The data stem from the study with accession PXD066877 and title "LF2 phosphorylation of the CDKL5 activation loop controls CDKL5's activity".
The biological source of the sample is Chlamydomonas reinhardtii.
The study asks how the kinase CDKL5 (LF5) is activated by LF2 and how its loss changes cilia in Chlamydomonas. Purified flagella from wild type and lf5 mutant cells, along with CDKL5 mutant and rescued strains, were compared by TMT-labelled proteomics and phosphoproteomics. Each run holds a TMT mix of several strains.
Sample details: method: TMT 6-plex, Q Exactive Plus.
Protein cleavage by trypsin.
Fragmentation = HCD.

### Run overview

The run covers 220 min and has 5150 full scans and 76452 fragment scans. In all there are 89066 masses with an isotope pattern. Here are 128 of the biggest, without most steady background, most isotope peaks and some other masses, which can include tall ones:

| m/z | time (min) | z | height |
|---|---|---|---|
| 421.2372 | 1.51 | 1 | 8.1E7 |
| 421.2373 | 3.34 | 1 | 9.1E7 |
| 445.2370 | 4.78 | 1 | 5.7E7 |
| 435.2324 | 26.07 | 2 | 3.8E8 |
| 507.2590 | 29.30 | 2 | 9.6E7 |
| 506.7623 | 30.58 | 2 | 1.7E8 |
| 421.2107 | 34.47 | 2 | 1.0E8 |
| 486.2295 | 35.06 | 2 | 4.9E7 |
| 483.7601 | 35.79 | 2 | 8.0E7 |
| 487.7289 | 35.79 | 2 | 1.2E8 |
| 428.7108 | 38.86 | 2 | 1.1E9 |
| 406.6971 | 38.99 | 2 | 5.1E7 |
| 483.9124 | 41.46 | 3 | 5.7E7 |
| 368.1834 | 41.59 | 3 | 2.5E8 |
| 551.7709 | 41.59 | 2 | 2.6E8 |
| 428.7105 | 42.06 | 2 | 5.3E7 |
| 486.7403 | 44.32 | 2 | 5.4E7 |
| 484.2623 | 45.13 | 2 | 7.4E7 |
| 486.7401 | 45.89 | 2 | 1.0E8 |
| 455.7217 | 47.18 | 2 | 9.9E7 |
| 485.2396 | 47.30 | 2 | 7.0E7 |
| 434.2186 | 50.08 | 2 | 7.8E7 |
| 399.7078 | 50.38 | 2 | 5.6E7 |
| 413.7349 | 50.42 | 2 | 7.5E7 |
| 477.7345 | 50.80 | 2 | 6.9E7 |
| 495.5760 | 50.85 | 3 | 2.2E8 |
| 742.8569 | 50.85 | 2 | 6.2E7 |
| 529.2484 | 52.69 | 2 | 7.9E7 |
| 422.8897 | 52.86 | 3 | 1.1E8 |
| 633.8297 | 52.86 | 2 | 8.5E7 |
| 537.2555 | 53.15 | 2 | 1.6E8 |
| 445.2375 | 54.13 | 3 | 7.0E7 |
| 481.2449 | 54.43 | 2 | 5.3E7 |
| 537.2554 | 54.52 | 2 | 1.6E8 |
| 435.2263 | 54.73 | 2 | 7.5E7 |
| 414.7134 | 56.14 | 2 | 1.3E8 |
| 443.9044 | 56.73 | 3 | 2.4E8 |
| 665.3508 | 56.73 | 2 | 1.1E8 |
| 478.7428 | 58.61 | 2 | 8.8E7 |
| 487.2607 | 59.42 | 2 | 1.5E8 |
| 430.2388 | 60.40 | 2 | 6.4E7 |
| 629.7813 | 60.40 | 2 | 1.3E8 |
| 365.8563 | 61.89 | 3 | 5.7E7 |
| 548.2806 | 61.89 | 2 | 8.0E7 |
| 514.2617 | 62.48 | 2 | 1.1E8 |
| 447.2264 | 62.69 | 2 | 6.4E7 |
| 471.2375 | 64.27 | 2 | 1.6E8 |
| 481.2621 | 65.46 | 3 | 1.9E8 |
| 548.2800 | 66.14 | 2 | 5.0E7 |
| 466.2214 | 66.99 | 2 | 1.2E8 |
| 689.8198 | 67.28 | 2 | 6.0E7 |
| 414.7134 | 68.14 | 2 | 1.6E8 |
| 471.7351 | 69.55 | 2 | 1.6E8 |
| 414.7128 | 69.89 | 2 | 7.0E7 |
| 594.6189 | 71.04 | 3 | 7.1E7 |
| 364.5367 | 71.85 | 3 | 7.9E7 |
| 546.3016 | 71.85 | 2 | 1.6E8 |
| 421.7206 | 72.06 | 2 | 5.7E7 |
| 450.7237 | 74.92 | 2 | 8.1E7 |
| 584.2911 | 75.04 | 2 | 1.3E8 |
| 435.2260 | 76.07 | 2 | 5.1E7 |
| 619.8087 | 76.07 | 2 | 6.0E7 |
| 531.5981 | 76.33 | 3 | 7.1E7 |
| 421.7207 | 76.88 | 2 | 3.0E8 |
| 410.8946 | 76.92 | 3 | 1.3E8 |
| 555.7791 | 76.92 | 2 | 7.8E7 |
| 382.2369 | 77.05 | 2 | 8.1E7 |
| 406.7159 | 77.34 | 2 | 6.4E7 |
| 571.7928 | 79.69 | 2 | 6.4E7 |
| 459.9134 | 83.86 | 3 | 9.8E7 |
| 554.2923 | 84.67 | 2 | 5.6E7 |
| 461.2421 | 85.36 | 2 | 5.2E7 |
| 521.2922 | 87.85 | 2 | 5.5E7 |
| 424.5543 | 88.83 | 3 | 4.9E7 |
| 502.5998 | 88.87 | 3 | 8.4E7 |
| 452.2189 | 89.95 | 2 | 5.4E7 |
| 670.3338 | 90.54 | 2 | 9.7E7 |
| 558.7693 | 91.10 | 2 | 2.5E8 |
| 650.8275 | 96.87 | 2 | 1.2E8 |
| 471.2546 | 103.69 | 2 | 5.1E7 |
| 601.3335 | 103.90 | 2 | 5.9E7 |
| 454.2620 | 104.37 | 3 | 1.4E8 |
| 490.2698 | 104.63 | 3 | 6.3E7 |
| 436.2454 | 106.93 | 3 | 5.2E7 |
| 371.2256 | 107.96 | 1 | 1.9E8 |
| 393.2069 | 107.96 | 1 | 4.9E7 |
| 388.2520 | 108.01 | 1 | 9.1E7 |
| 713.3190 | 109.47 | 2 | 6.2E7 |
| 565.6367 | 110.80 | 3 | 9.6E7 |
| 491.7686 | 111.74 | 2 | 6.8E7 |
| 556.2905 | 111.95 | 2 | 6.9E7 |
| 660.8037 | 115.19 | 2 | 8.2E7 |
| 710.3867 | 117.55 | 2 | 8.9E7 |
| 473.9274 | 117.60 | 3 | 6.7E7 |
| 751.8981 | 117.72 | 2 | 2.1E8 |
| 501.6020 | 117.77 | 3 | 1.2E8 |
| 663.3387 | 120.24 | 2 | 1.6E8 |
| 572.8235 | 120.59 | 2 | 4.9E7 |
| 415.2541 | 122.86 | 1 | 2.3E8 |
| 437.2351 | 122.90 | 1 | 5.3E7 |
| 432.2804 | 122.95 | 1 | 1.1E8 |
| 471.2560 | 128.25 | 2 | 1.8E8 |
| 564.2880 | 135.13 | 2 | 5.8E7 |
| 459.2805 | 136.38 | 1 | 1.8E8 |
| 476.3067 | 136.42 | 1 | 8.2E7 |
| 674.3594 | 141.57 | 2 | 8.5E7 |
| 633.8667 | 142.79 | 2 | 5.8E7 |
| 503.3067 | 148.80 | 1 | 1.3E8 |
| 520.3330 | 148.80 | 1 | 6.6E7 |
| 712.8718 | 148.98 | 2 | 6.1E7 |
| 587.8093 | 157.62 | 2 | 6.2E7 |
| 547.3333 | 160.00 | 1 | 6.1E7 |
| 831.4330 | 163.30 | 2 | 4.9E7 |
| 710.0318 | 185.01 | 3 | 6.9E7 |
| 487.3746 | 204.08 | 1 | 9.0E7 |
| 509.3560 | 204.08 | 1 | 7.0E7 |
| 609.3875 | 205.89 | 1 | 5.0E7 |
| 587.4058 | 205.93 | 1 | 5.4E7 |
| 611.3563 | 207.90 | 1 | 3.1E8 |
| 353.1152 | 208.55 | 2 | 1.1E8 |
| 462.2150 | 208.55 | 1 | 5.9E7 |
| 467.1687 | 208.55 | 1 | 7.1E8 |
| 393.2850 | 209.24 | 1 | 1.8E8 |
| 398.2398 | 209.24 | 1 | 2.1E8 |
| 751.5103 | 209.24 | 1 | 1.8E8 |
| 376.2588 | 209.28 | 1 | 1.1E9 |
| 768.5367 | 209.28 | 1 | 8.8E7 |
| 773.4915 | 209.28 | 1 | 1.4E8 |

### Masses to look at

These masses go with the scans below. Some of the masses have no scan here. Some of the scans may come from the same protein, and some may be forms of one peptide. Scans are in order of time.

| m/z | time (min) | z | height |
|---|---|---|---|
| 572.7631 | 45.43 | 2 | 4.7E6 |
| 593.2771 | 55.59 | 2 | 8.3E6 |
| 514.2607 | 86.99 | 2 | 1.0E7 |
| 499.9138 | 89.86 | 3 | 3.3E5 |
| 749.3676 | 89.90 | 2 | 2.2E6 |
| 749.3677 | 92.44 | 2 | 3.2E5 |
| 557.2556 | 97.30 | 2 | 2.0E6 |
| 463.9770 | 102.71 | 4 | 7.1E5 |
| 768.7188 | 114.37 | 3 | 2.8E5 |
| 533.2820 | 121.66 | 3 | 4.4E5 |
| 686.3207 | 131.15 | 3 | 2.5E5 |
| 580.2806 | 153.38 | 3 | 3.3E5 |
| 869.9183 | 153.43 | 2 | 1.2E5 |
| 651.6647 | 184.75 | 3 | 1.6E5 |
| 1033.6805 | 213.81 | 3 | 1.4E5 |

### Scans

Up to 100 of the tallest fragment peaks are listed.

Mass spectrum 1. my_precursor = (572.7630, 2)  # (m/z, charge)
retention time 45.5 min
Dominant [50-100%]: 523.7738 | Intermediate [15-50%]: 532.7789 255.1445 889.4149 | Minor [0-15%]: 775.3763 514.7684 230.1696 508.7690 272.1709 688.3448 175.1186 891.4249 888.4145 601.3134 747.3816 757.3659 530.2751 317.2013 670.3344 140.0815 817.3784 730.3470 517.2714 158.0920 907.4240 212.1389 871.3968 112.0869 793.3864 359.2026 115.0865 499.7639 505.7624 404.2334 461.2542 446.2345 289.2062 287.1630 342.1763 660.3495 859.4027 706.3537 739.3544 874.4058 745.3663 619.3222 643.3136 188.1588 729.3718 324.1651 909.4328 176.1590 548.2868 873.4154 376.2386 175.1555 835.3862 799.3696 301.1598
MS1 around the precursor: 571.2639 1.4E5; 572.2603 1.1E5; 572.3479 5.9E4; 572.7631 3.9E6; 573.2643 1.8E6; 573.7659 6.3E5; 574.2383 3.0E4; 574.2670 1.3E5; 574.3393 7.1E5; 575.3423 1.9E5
Assigned peaks: y_1 +R at 175.1186 | y_2 +P at 272.1709 | y_3 +S at 359.2026 | y_4 +S at 446.2345 | y_5 +A at 517.2714 | b_1 +(tmt)-S at 317.2013 | b_2 +S at 404.2334 | b_3 +G at 461.2542 | y_1-NH3 at 158.0920 | y_2-NH3 at 255.1445 | y_3-NH3 at 342.1763 | y_7-H3PO4 at 643.3136 | y_8-H3PO4 at 730.3470 | b_4-H3PO4 at 530.2751 | b_5-H3PO4 at 601.3134 | b_6-H3PO4 at 688.3448 | b_7-H3PO4 at 775.3763 | a_1 at 289.2062 | a_2 at 376.2386 | precursor-H3PO4++ at 523.7738 | immonium R-NH3 at 112.0869 | intact tag at 230.1696
Putative IDs:
  (tmt)-SSGS(ph)ASSPR: fairly high, 90%
From: Uncharacterized protein (CHLRE_16g669750v5, A0A2K3CUA6)

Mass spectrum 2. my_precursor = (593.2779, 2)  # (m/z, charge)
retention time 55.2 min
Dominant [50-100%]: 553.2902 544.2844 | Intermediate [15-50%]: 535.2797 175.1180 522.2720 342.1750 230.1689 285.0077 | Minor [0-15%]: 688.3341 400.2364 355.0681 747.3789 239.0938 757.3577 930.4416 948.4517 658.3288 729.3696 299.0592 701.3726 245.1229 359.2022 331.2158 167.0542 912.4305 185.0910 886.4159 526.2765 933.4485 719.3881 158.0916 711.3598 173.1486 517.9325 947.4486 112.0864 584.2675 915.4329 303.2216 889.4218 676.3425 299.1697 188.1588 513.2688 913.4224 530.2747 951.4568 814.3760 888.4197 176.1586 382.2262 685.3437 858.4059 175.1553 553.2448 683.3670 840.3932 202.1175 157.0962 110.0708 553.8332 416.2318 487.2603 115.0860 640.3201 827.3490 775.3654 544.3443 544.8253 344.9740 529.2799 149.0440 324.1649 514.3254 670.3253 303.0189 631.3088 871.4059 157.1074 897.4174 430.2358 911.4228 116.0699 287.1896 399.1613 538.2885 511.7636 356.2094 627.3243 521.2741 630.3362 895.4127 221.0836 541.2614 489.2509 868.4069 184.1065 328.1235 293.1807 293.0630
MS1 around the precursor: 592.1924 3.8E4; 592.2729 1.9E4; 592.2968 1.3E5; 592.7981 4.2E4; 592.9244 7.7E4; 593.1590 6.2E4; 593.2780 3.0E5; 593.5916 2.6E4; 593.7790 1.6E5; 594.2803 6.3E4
Assigned peaks: y_1 +R at 175.1180 | y_3 +PS at 359.2022 | y_4 +A at 430.2358 | y_5 +G at 487.2603 | y_6 +G at 544.2844 | y_7 +S at 631.3088 | y_8 +G at 688.3341 | b_1 +(tmt)-T at 331.2158 | b_7 at 827.3490 | y_1-H2O at 157.1074 | y_1-NH3 at 158.0916 | y_2-NH3 at 245.1229 | y_3-NH3 at 342.1750 | y_6-H2O at 526.2765 | y_8-H2O at 670.3253 | y_9-H3PO4 at 757.3577 | b_2-H3PO4 at 400.2364 | b_6-H3PO4 at 658.3288 | b_7-H3PO4 at 729.3696 | a_1 at 303.2216 | precursor-H2O++ at 584.2675 | immonium R-NH3 at 112.0864 | intact tag at 230.1689
Putative IDs:
  (tmt)-TS(ph)GSGGAPSR: high, 98%
From: Uncharacterized protein (CHLRE_16g669750v5, A0A2K3CUA6)

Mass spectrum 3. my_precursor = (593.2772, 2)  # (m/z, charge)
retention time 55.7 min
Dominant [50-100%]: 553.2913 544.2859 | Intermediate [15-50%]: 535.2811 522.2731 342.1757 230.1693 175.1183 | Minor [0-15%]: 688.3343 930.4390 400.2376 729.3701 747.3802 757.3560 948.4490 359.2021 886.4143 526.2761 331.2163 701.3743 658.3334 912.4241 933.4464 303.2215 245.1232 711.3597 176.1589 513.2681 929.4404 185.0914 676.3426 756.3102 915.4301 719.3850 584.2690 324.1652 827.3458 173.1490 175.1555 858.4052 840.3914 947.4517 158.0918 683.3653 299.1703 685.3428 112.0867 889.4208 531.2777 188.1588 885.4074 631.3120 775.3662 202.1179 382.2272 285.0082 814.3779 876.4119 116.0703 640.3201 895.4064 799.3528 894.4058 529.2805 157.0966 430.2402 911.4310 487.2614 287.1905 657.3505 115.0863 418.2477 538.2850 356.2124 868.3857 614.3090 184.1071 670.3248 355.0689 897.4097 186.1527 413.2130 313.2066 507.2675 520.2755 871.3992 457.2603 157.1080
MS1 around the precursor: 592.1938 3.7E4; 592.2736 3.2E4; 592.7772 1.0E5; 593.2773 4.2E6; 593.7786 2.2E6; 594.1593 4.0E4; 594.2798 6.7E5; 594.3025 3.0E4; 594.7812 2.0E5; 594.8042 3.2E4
Same precursor as scan 2. Recurring here: that scan's b_7, y_1, y_3, y_4, y_5, y_6, y_7 and y_8.
Assigned peaks: y_1 +R at 175.1183 | y_3 +PS at 359.2021 | y_4 +A at 430.2402 | y_5 +G at 487.2614 | y_6 +G at 544.2859 | y_7 +S at 631.3120 | y_8 +G at 688.3343 | b_1 +(tmt)-T at 331.2163 | b_6 at 756.3102 | b_7 +A at 827.3458 | y_1-H2O at 157.1080 | y_1-NH3 at 158.0918 | y_2-NH3 at 245.1232 | y_3-NH3 at 342.1757 | y_4-NH3 at 413.2130 | y_6-H2O at 526.2761 | y_8-H2O at 670.3248 | y_9-H3PO4 at 757.3560 | b_2-H3PO4 at 400.2376 | b_3-H3PO4 at 457.2603 | b_6-H3PO4 at 658.3334 | b_7-H3PO4 at 729.3701 | a_1 at 303.2215 | a_7 at 799.3528 | precursor-H2O++ at 584.2690 | immonium R-NH3 at 112.0867 | intact tag at 230.1693
Putative IDs:
  (tmt)-TS(ph)GSGGAPSR: fairly high, 95%
From: Uncharacterized protein (CHLRE_16g669750v5, A0A2K3CUA6)

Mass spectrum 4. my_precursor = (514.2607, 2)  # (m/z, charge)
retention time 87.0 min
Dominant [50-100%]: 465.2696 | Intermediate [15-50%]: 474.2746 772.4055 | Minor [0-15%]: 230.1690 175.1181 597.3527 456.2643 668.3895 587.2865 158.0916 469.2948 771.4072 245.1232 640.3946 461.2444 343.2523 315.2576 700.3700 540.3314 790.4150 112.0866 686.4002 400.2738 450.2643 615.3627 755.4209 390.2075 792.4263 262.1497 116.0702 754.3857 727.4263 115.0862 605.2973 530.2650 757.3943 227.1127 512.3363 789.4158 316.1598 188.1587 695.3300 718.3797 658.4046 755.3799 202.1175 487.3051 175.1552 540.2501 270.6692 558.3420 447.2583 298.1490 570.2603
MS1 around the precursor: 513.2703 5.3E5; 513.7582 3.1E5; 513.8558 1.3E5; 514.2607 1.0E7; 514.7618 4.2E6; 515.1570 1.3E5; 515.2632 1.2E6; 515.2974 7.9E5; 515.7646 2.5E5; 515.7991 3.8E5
Assigned peaks: y_1 +R at 175.1181 | y_2 +S at 262.1497 | y_4 +GA at 390.2075 | y_5 +A at 461.2444 | b_1 +(tmt)-L at 343.2523 | b_2 +G at 400.2738 | b_5 +S(ph)AG at 695.3300 | y_1-NH3 at 158.0916 | y_2-NH3 at 245.1232 | y_3-NH3 at 316.1598 | y_6-H3PO4 at 530.2650 | y_7-H3PO4 at 587.2865 | b_3-H3PO4 at 469.2948 | b_4-H3PO4 at 540.3314 | b_5-H3PO4 at 597.3527 | b_6-H3PO4 at 668.3895 | b_7-H3PO4 at 755.4209 | a_1 at 315.2576 | precursor-H3PO4++ at 465.2696 | immonium R-NH3 at 112.0866 | intact tag at 230.1690
Putative IDs:
  (tmt)-LGS(ph)AGASR: high, 98%
From: Uncharacterized protein (CHLRE_16g669750v5, A0A2K3CUA6)

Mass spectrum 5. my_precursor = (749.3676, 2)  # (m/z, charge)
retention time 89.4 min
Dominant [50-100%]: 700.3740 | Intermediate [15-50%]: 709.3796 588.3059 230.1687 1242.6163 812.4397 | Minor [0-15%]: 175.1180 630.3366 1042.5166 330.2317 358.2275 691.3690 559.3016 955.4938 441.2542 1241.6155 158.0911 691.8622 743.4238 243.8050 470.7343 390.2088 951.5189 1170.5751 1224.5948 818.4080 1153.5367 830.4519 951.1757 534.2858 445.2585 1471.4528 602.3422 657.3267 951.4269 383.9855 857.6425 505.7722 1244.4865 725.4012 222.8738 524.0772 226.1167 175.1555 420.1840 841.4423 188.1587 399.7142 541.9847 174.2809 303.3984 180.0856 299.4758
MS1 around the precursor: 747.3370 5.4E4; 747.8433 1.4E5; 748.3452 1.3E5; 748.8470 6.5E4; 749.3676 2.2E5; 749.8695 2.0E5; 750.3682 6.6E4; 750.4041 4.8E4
Assigned peaks: y_1 +R at 175.1180 | y_4 +GSA at 390.2088 | y_6 +PT at 588.3059 | b_1 +(tmt)-Q at 358.2275 | b_2 +S at 445.2585 | b_4 +GG at 559.3016 | b_5 +A at 630.3366 | b_6 +I at 743.4238 | y_1-NH3 at 158.0911 | y_7-H3PO4 at 657.3267 | y_9-H3PO4 at 841.4423 | y_11-H3PO4 at 955.4938 | y_12-H3PO4 at 1042.5166 | b_7-H3PO4 at 812.4397 | a_1 at 330.2317 | a_5 at 602.3422 | precursor-H3PO4++ at 700.3740 | intact tag at 230.1687
Putative IDs:
  (tmt)-QSGGAIS(ph)PTGSAR: high, 98%
From: Uncharacterized protein (CHLRE_16g669750v5, A0A2K3CUA6)

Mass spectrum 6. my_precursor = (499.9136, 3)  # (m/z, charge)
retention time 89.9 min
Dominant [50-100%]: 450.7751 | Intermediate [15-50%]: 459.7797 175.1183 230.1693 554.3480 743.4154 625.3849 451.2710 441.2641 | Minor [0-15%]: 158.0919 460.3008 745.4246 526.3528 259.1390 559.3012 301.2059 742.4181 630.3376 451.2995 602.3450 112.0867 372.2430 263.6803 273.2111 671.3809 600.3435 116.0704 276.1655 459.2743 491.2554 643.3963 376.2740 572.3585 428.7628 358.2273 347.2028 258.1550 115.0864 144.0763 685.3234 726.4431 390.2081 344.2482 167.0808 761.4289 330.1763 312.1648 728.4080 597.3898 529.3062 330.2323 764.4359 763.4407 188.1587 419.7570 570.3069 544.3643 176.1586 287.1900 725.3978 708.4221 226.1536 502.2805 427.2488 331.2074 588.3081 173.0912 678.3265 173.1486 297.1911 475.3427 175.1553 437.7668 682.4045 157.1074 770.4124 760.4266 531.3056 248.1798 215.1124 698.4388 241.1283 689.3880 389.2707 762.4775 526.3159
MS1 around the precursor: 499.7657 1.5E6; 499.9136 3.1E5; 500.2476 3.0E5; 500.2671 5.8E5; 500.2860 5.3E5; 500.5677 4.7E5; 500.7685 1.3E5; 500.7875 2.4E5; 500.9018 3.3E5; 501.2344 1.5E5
The same neutral mass as scan 5, in a different charge state and at about the same time. Recurring here: that scan's b_1, b_4, b_5, b_6, y_1, y_4 and y_6.
Assigned peaks: y_1 +R at 175.1183 | y_4 +GSA at 390.2081 | y_5 +T at 491.2554 | y_6 +P at 588.3081 | b_1 +(tmt)-Q at 358.2273 | b_3 +SG at 502.2805 | b_4 +G at 559.3012 | b_5 +A at 630.3376 | b_6 +I at 743.4154 | y_1-H2O at 157.1074 | y_1-NH3 at 158.0919 | y_8-H3PO4 at 770.4124 | b_2-H2O at 427.2488 | a_1 at 330.2323 | a_4 at 531.3056 | a_5 at 602.3450 | immonium R-NH3 at 112.0867 | intact tag at 230.1693
Putative IDs:
  (tmt)-QSGGAIS(ph)PTGSAR: high, 99%
From: Uncharacterized protein (CHLRE_16g669750v5, A0A2K3CUA6)

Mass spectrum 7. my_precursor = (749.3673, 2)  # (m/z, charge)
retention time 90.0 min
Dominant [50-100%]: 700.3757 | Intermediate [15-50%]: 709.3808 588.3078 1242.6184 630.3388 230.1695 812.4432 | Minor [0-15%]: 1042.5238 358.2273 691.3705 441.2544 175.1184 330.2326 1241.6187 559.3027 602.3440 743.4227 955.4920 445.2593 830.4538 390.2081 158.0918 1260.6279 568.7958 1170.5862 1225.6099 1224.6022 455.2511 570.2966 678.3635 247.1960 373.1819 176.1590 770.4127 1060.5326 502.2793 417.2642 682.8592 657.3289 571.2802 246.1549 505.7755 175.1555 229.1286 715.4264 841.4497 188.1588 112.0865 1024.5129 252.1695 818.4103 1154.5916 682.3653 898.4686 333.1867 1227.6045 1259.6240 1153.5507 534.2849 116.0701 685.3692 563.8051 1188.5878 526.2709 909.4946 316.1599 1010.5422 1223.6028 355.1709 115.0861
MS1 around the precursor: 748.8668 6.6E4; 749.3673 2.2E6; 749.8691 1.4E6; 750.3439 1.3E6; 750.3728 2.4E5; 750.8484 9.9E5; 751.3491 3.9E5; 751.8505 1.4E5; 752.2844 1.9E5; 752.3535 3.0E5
Same precursor as scan 5. The peaks in common include scan 5's b_1, b_2, b_4, b_5, b_6, y_1, y_4 and y_6.
Assigned peaks: y_1 +R at 175.1184 | y_2 +A at 246.1549 | y_3 +S at 333.1867 | y_4 +G at 390.2081 | y_6 +PT at 588.3078 | b_1 +(tmt)-Q at 358.2273 | b_2 +S at 445.2593 | b_3 +G at 502.2793 | b_4 +G at 559.3027 | b_5 +A at 630.3388 | b_6 +I at 743.4227 | y_1-NH3 at 158.0918 | y_2-NH3 at 229.1286 | y_3-NH3 at 316.1599 | y_4-NH3 at 373.1819 | y_6-H2O at 570.2966 | y_6-NH3 at 571.2802 | y_7-H3PO4 at 657.3289 | y_8-H3PO4 at 770.4127 | y_9-H3PO4 at 841.4497 | y_10-H3PO4 at 898.4686 | y_11-H3PO4 at 955.4920 | y_12-H3PO4 at 1042.5238 | b_7-H3PO4 at 812.4432 | b_8-H3PO4 at 909.4946 | b_9-H3PO4 at 1010.5422 | b_11-H3PO4 at 1154.5916 | a_1 at 330.2326 | a_2 at 417.2642 | a_5 at 602.3440 | a_6 at 715.4264 | precursor-H3PO4++ at 700.3757 | immonium R-NH3 at 112.0865 | intact tag at 230.1695
Putative IDs:
  (tmt)-QSGGAIS(ph)PTGSAR: high, 99%
From: Uncharacterized protein (CHLRE_16g669750v5, A0A2K3CUA6)

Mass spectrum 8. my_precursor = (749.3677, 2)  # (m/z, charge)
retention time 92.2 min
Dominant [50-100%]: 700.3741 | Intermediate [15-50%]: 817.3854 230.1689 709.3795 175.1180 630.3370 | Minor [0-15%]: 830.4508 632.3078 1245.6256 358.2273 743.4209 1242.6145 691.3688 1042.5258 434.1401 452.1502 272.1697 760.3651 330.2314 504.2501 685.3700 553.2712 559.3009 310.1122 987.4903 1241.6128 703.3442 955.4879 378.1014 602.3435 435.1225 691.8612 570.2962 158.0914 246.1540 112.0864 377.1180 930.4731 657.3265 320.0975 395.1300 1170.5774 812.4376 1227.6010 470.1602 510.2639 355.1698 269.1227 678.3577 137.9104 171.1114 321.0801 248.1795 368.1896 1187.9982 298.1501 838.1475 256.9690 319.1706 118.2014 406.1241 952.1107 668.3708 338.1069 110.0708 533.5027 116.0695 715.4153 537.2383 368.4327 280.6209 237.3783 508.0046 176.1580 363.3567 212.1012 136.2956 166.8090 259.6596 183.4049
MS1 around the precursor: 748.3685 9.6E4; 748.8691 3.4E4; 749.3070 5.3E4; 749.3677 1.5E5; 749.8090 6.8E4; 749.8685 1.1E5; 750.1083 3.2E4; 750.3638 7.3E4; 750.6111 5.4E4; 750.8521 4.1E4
The same precursor as scan 5, but 3 min later. A modification may sit on another residue here, which would move the fragments between the two sites. Shared peaks include scan 5's b_1, b_4, b_5, b_6 and y_1.
Assigned peaks: y_1 +R at 175.1180 | y_2 +A at 246.1540 | b_1 +(tmt)-Q at 358.2273 | b_4 +SGG at 559.3009 | b_5 +A at 630.3370 | b_6 +I at 743.4209 | b_7 +S at 830.4508 | y_1-NH3 at 158.0914 | y_6-H3PO4 at 570.2962 | y_7-H3PO4 at 657.3265 | y_11-H3PO4 at 955.4879 | y_12-H3PO4 at 1042.5258 | b_7-H2O at 812.4376 | a_1 at 330.2314 | a_5 at 602.3435 | precursor-H3PO4++ at 700.3741 | immonium R-NH3 at 112.0864 | intact tag at 230.1689
Putative IDs:
  (tmt)-QSGGAISPT(ph)GSAR: medium, 75%
  (tmt)-QSGGAIS(ph)PTGSAR: very low, 10%
  (tmt)-QSGGAISPTGS(ph)AR: very low, 10%
From: Uncharacterized protein (CHLRE_16g669750v5, A0A2K3CUA6)

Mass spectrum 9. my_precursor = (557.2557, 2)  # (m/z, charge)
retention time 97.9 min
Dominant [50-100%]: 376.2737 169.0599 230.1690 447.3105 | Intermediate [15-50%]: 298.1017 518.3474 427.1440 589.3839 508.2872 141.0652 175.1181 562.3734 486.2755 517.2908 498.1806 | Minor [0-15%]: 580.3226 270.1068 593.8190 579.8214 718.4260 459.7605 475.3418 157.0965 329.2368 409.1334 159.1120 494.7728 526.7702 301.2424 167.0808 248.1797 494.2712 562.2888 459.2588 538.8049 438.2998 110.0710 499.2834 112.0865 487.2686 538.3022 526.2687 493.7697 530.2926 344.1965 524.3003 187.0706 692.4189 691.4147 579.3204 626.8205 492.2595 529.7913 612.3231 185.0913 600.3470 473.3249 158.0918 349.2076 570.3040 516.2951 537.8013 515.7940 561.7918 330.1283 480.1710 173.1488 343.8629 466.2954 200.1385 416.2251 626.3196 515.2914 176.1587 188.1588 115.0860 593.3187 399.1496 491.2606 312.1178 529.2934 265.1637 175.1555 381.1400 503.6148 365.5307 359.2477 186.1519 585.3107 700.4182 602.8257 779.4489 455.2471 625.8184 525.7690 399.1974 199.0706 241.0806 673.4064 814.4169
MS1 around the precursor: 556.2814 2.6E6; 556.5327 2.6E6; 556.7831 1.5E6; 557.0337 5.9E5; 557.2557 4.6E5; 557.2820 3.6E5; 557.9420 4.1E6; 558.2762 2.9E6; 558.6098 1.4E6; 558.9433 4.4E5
Assigned peaks: y_1 +K(tmt) at 376.2737 | y_2 +A at 447.3105 | y_3 +A at 518.3474 | y_4 +A at 589.3839 | y_5 +E at 718.4260 | y_1-NH3 at 359.2477 | y_5-H2O at 700.4182 | b_2-H3PO4 at 169.0599 | b_3-H3PO4 at 298.1017 | b_4-H3PO4 at 427.1440 | b_5-H3PO4 at 498.1806 | internal EEA-H2O at 312.1178 | internal EEA at 330.1283 | intact tag at 230.1690
Putative IDs:
  (ac)-S(ph)GEEAAAK(tmt): high, 99%
From: Uncharacterized protein (CHLRE_06g273000v5, A8HVN9)

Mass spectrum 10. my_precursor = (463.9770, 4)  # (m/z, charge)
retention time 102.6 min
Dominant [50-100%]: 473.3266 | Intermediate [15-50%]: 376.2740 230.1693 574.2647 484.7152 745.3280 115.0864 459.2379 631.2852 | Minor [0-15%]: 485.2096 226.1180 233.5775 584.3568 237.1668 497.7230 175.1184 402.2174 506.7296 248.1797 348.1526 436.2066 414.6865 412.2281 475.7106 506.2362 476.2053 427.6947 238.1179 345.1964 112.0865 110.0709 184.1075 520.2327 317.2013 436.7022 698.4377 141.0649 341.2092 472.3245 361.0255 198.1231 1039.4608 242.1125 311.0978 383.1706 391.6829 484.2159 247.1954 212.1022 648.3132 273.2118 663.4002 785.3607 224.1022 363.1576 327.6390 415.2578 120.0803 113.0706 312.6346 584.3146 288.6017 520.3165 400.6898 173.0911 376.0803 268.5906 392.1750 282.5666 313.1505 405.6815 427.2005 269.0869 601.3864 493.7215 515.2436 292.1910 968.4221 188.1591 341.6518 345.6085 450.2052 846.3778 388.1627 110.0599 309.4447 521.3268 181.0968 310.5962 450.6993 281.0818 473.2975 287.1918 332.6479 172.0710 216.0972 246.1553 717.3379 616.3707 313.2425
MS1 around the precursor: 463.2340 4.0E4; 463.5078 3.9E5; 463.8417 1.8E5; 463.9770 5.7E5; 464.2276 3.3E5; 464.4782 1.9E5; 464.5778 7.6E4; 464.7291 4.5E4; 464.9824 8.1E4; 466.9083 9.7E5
Assigned peaks: y_1 +K(tmt) at 376.2740 | y_2 +P at 473.3266 | y_2++ at 237.1668 | y_3 +Q at 601.3864 | y_4 +P at 698.4377 | b_1 +(tmt)-D at 345.1964 | b_2 +G at 402.2174 | b_3 +G at 459.2379 | b_4 +D at 574.2647 | b_5 +G at 631.2852 | b_6 +N at 745.3280 | y_3-NH3 at 584.3568 | y_4-NH3++ at 341.2092 | y_12-H2O++ at 717.3379 | a_1 at 317.2013 | internal GN at 172.0710 | internal PQ-CO at 198.1231 | internal PQ at 226.1180 | intact tag at 230.1693
Putative IDs:
  (tmt)-DGGDGNT(ph)ASAPQPK(tmt): low, 55%
  (tmt)-DGGDGNTAS(ph)APQPK(tmt): low, 45%
From: Fungal lipase-type domain-containing protein (CHLRE_09g390615v5, A0A2K3DE56)

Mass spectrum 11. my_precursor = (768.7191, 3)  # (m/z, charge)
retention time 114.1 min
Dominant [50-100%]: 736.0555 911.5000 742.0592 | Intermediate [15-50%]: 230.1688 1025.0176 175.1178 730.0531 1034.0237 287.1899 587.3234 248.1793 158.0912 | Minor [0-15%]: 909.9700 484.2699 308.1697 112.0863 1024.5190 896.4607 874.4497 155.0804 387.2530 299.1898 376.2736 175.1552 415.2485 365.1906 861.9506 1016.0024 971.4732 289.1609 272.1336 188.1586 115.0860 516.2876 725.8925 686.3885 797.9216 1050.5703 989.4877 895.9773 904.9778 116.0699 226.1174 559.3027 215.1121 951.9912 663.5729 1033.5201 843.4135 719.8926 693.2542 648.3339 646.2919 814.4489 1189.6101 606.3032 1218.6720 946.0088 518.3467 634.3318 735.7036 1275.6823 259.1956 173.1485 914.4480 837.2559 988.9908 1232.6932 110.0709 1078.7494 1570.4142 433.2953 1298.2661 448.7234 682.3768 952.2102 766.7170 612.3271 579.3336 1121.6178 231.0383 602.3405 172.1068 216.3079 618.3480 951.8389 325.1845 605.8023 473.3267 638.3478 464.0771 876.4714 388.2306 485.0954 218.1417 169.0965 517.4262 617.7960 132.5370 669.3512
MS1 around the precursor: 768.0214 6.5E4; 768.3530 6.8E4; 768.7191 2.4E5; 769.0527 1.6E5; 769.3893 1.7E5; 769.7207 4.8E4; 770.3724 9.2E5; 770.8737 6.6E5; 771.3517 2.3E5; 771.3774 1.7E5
Assigned peaks: y_1 +R at 175.1178 | y_3 +GG at 289.1609 | y_4 +V at 388.2306 | y_6 +GA at 516.2876 | y_7 +A at 587.3234 | y_8 +V at 686.3885 | y_10 +GA at 814.4489 | y_11 +P at 911.5000 | y_14++ +PAR at 618.3480 | y_16++ +AG at 682.3768 | y_17++ +S at 725.8925 | y_19++ +GS at 797.9216 | y_21++ +GA at 861.9506 | b_1 +(tmt)-G at 287.1899 | b_2 +Q at 415.2485 | y_1-NH3 at 158.0912 | y_2-NH3 at 215.1121 | y_3-NH3 at 272.1336 | y_12-NH3 at 1050.5703 | y_13-NH3 at 1121.6178 | y_14-NH3 at 1218.6720 | y_15-NH3 at 1275.6823 | y_15-NH3++ at 638.3478 | y_22-H3PO4++ at 896.4607 | b_3-H3PO4 at 484.2699 | b_5-H3PO4 at 612.3271 | b_6-H3PO4 at 669.3512 | b_8-H3PO4 at 843.4135 | b_9-H3PO4 at 914.4480 | b_10-H3PO4 at 971.4732 | b_13-H3PO4++ at 648.3339 | b_19-H3PO4++ at 874.4497 | b_20-H3PO4++ at 909.9700 | a_1 at 259.1956 | a_2 at 387.2530 | precursor-H3PO4+++ at 736.0555 | internal GP at 155.0804 | internal PA at 169.0965 | internal AGP at 226.1174 | internal PGAV at 325.1845 | immonium R-NH3 at 112.0863 | intact tag at 230.1688
Putative IDs:
  (tmt)-GQS(ph)GAGSSAGPARPGAVAGAVGGR: high, 98%
From: Uncharacterized protein (CHLRE_16g669750v5, A0A2K3CUA6)

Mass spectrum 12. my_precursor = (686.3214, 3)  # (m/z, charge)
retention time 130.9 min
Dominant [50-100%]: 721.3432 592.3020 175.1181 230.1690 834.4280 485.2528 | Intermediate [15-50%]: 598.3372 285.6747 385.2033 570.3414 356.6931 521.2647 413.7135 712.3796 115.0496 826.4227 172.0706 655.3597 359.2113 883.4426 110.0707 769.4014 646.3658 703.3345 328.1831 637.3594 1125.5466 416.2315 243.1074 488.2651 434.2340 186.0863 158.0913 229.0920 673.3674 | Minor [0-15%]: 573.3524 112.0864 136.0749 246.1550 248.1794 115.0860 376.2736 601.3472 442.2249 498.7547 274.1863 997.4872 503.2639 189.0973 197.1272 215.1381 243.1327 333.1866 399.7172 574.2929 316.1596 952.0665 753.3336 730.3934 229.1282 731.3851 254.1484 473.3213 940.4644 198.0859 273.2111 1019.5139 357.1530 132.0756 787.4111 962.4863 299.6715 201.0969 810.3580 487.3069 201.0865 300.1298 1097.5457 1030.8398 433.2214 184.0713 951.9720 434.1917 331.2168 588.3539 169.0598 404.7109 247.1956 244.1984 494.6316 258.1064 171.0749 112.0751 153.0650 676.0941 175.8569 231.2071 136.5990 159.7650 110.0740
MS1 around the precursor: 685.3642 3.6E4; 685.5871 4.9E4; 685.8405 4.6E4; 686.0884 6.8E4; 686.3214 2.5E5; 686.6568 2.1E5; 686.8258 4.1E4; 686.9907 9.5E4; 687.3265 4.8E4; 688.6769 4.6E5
Assigned peaks: y_1 +R at 175.1181 | y_2 +A at 246.1550 | y_3 +S at 333.1866 | y_4 +T at 434.2340 | y_5 +S at 521.2647 | y_6 +A at 592.3020 | y_7 +E at 721.3432 | y_8 +L at 834.4280 | y_9 +Q at 962.4863 | y_10 +G at 1019.5139 | b_1 +(tmt)-E at 359.2113 | b_2 +G at 416.2315 | b_5 +S(ph)IG at 753.3336 | b_6 +G at 810.3580 | y_1-NH3 at 158.0913 | y_2-NH3 at 229.1282 | y_3-NH3 at 316.1596 | y_6-H2O at 574.2929 | y_7-H2O at 703.3345 | b_3-H3PO4 at 485.2528 | b_4-H3PO4 at 598.3372 | b_5-H3PO4 at 655.3597 | b_6-H3PO4 at 712.3796 | b_7-H3PO4 at 769.4014 | b_8-H3PO4 at 826.4227 | b_9-H3PO4 at 883.4426 | b_10-H3PO4 at 940.4644 | b_11-H3PO4 at 997.4872 | b_12-H3PO4 at 1125.5466 | a_1 at 331.2168 | internal GG at 115.0496 | internal GGG at 172.0706 | internal GQ at 186.0863 | internal EA at 201.0865 | internal LE-CO at 215.1381 | internal GGGG at 229.0920 | internal GGQ at 243.1074 | internal LE at 243.1327 | internal GGGQ at 300.1298 | internal QLEA at 442.2249 | immonium R-NH3 at 112.0864 | intact tag at 230.1690
Putative IDs:
  (tmt)-EGS(ph)IGGGGGGGQLEASTSAR: high, 99%
From: Uncharacterized protein (CHLRE_16g669750v5, A0A2K3CUA6)

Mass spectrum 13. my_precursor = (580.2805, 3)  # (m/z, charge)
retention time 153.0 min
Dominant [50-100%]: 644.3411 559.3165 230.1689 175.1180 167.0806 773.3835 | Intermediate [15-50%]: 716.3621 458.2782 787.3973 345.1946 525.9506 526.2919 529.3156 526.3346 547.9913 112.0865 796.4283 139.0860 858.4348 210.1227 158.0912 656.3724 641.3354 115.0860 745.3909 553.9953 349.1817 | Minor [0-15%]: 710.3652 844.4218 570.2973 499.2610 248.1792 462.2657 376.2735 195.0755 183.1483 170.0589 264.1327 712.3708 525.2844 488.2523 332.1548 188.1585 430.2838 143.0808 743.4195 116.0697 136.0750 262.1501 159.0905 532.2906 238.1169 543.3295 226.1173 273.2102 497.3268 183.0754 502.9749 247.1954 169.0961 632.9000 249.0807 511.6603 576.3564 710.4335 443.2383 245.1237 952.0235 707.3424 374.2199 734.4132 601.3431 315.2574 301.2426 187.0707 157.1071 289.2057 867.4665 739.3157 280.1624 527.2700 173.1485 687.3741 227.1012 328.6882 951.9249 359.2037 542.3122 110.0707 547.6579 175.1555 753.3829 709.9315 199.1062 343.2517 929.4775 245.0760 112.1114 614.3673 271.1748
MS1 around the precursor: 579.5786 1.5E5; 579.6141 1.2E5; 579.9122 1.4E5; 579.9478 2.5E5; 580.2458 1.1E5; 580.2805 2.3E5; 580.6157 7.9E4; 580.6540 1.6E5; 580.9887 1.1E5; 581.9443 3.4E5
Assigned peaks: y_1 +R at 175.1180 | y_2 +S at 262.1501 | y_3 +S at 349.1817 | y_4 +I at 462.2657 | y_5 +P at 559.3165 | y_5++ at 280.1624 | y_6 +P at 656.3724 | y_6++ at 328.6882 | b_1 +(tmt)-D at 345.1946 | b_2 +I at 458.2782 | b_3 +A at 529.3156 | b_4 +D at 644.3411 | b_5 +E at 773.3835 | b_6 +A at 844.4218 | y_1-H2O at 157.1071 | y_1-NH3 at 158.0912 | y_2-NH3 at 245.1237 | y_3-NH3 at 332.1548 | y_8-H3PO4 at 796.4283 | y_9-H3PO4 at 867.4665 | a_2 at 430.2838 | a_5 at 745.3909 | immonium R-NH3 at 112.0865 | intact tag at 230.1689
Putative IDs:
  (tmt)-DIADEAAS(ph)PPISSR isolated at M+1: fairly high, 90%
From: Uncharacterized protein (CHLRE_03g169750v5, A8IEU5)

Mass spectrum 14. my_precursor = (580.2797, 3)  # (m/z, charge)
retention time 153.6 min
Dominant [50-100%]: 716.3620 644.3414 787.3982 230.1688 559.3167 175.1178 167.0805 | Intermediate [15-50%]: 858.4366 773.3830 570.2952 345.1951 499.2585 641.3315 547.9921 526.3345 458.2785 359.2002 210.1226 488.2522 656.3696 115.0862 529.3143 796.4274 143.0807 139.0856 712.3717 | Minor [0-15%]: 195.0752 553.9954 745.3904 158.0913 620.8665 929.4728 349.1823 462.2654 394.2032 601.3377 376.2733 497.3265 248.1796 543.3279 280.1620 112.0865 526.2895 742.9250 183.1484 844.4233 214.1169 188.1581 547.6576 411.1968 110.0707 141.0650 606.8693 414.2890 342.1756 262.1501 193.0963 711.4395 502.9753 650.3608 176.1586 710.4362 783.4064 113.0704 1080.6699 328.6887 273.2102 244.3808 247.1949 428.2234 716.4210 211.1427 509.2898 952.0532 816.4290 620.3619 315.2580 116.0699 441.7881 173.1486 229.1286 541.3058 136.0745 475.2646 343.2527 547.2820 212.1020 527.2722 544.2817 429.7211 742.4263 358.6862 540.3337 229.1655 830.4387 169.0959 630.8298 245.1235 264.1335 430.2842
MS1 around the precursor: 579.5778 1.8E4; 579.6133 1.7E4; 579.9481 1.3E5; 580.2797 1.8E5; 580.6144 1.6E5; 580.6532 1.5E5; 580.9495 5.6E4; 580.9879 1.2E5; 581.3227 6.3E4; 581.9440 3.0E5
Assigned peaks: y_1 +R at 175.1178 | y_2 +S at 262.1501 | y_3 +P at 359.2002 | b_2 +(tmt)-EE at 488.2522 | b_3 +I at 601.3377 | b_4 +D at 716.3620 | b_5 +A at 787.3982 | b_6 +A at 858.4366 | b_7 +A at 929.4728 | y_1-NH3 at 158.0913 | y_2-NH3 at 245.1235 | y_3-NH3 at 342.1756 | y_4-H3PO4 at 428.2234 | y_5-H3PO4 at 499.2585 | y_6-H3PO4 at 570.2952 | y_7-H3PO4 at 641.3315 | y_8-H3PO4 at 712.3717 | y_9-H3PO4 at 783.4064 | a_6 at 830.4387 | internal AAA at 214.1169 | immonium R-NH3 at 112.0865 | intact tag at 230.1688
Putative IDs:
  (tmt)-EEIDAAAAAAAS(ph)PSR: high, 99%
From: Uncharacterized protein (CHLRE_16g669750v5, A0A2K3CUA6)

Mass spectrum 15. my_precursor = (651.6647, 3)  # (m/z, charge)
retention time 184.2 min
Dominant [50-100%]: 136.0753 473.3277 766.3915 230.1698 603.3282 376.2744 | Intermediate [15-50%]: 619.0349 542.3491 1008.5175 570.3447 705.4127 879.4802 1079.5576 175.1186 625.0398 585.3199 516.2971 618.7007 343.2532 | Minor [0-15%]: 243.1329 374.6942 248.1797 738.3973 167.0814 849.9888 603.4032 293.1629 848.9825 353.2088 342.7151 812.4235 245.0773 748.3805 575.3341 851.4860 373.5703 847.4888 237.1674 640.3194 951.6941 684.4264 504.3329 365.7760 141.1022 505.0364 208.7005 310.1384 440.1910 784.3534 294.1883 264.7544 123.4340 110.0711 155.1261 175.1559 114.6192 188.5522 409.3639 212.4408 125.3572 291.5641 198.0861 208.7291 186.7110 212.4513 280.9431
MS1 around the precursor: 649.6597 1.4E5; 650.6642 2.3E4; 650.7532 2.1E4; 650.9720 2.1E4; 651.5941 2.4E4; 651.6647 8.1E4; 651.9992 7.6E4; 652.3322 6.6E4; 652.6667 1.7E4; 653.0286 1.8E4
Assigned peaks: y_1 +K(tmt) at 376.2744 | y_2 +P at 473.3277 | y_2++ at 237.1674 | y_3 +S(ph) at 640.3194 | b_3 +(tmt)-TGQ at 516.2971 | b_4 +S at 603.3282 | b_5 +Y at 766.3915 | b_6 +L at 879.4802 | b_7 +E at 1008.5175 | b_8 +A at 1079.5576 | y_3-H3PO4 at 542.3491 | y_4-H3PO4 at 705.4127 | y_4-H3PO4++ at 353.2088 | y_6-H3PO4 at 847.4888 | b_4-H2O at 585.3199 | b_5-H2O at 748.3805 | a_4 at 575.3341 | a_5 at 738.3973 | a_6 at 851.4860 | internal LE at 243.1329 | immonium Y at 136.0753 | intact tag at 230.1698
Putative IDs:
  (tmt)-TGQSYLEAAYS(ph)PK(tmt): high, 99%
From: Uncharacterized protein (CHLRE_16g669750v5, A0A2K3CUA6)

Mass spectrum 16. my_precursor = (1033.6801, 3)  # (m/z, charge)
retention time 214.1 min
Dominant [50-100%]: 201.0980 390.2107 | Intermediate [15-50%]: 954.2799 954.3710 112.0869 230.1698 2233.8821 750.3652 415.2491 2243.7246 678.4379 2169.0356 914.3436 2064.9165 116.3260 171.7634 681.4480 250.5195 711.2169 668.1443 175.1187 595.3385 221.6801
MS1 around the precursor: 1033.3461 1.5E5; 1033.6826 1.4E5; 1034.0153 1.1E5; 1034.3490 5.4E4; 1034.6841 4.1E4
Assigned peaks: no assignments
Putative IDs: unidentified

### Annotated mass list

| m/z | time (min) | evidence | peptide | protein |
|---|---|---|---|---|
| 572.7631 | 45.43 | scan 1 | (tmt)-SSGS(ph)ASSPR | Uncharacterized protein (A0A2K3CUA6) |
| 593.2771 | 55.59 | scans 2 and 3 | (tmt)-TS(ph)GSGGAPSR | Uncharacterized protein (A0A2K3CUA6) |
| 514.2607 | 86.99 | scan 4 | (tmt)-LGS(ph)AGASR | Uncharacterized protein (A0A2K3CUA6) |
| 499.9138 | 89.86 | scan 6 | (tmt)-QSGGAIS(ph)PTGSAR | Uncharacterized protein (A0A2K3CUA6) |
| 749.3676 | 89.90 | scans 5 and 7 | (tmt)-QSGGAIS(ph)PTGSAR | Uncharacterized protein (A0A2K3CUA6) |
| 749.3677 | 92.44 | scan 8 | (tmt)-QSGGAISPT(ph)GSAR (site uncertain) | Uncharacterized protein (A0A2K3CUA6) |
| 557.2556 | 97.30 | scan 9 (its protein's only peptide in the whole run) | (ac)-S(ph)GEEAAAK(tmt) | Uncharacterized protein (A8HVN9) (rests on one peptide) |
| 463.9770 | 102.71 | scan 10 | (tmt)-DGGDGNT(ph)ASAPQPK(tmt) (site uncertain) | Fungal lipase-type domain-containing protein (A0A2K3DE56) |
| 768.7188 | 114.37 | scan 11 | (tmt)-GQS(ph)GAGSSAGPARPGAVAGAVGGR | Uncharacterized protein (A0A2K3CUA6) |
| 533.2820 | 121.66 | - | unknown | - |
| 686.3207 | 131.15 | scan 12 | (tmt)-EGS(ph)IGGGGGGGQLEASTSAR | Uncharacterized protein (A0A2K3CUA6) |
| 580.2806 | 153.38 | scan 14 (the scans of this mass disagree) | (tmt)-EEIDAAAAAAAS(ph)PSR | Uncharacterized protein (A0A2K3CUA6) |
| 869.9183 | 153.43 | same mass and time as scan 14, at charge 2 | (tmt)-EEIDAAAAAAAS(ph)PSR | Uncharacterized protein (A0A2K3CUA6) |
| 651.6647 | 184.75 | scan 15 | (tmt)-TGQSYLEAAYS(ph)PK(tmt) | Uncharacterized protein (A0A2K3CUA6) |
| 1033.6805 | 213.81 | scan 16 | unknown | - |

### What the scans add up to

- Scans 1, 2, 3, 4, 5, 6, 7, 8, 11, 12, 14 and 15: 8 peptides of Uncharacterized protein (CHLRE_16g669750v5, A0A2K3CUA6). These scans cover residues 194-206, 296-328, 353-361, 465-488, 582-596, 656-665 and 676-683 of its 921 residues.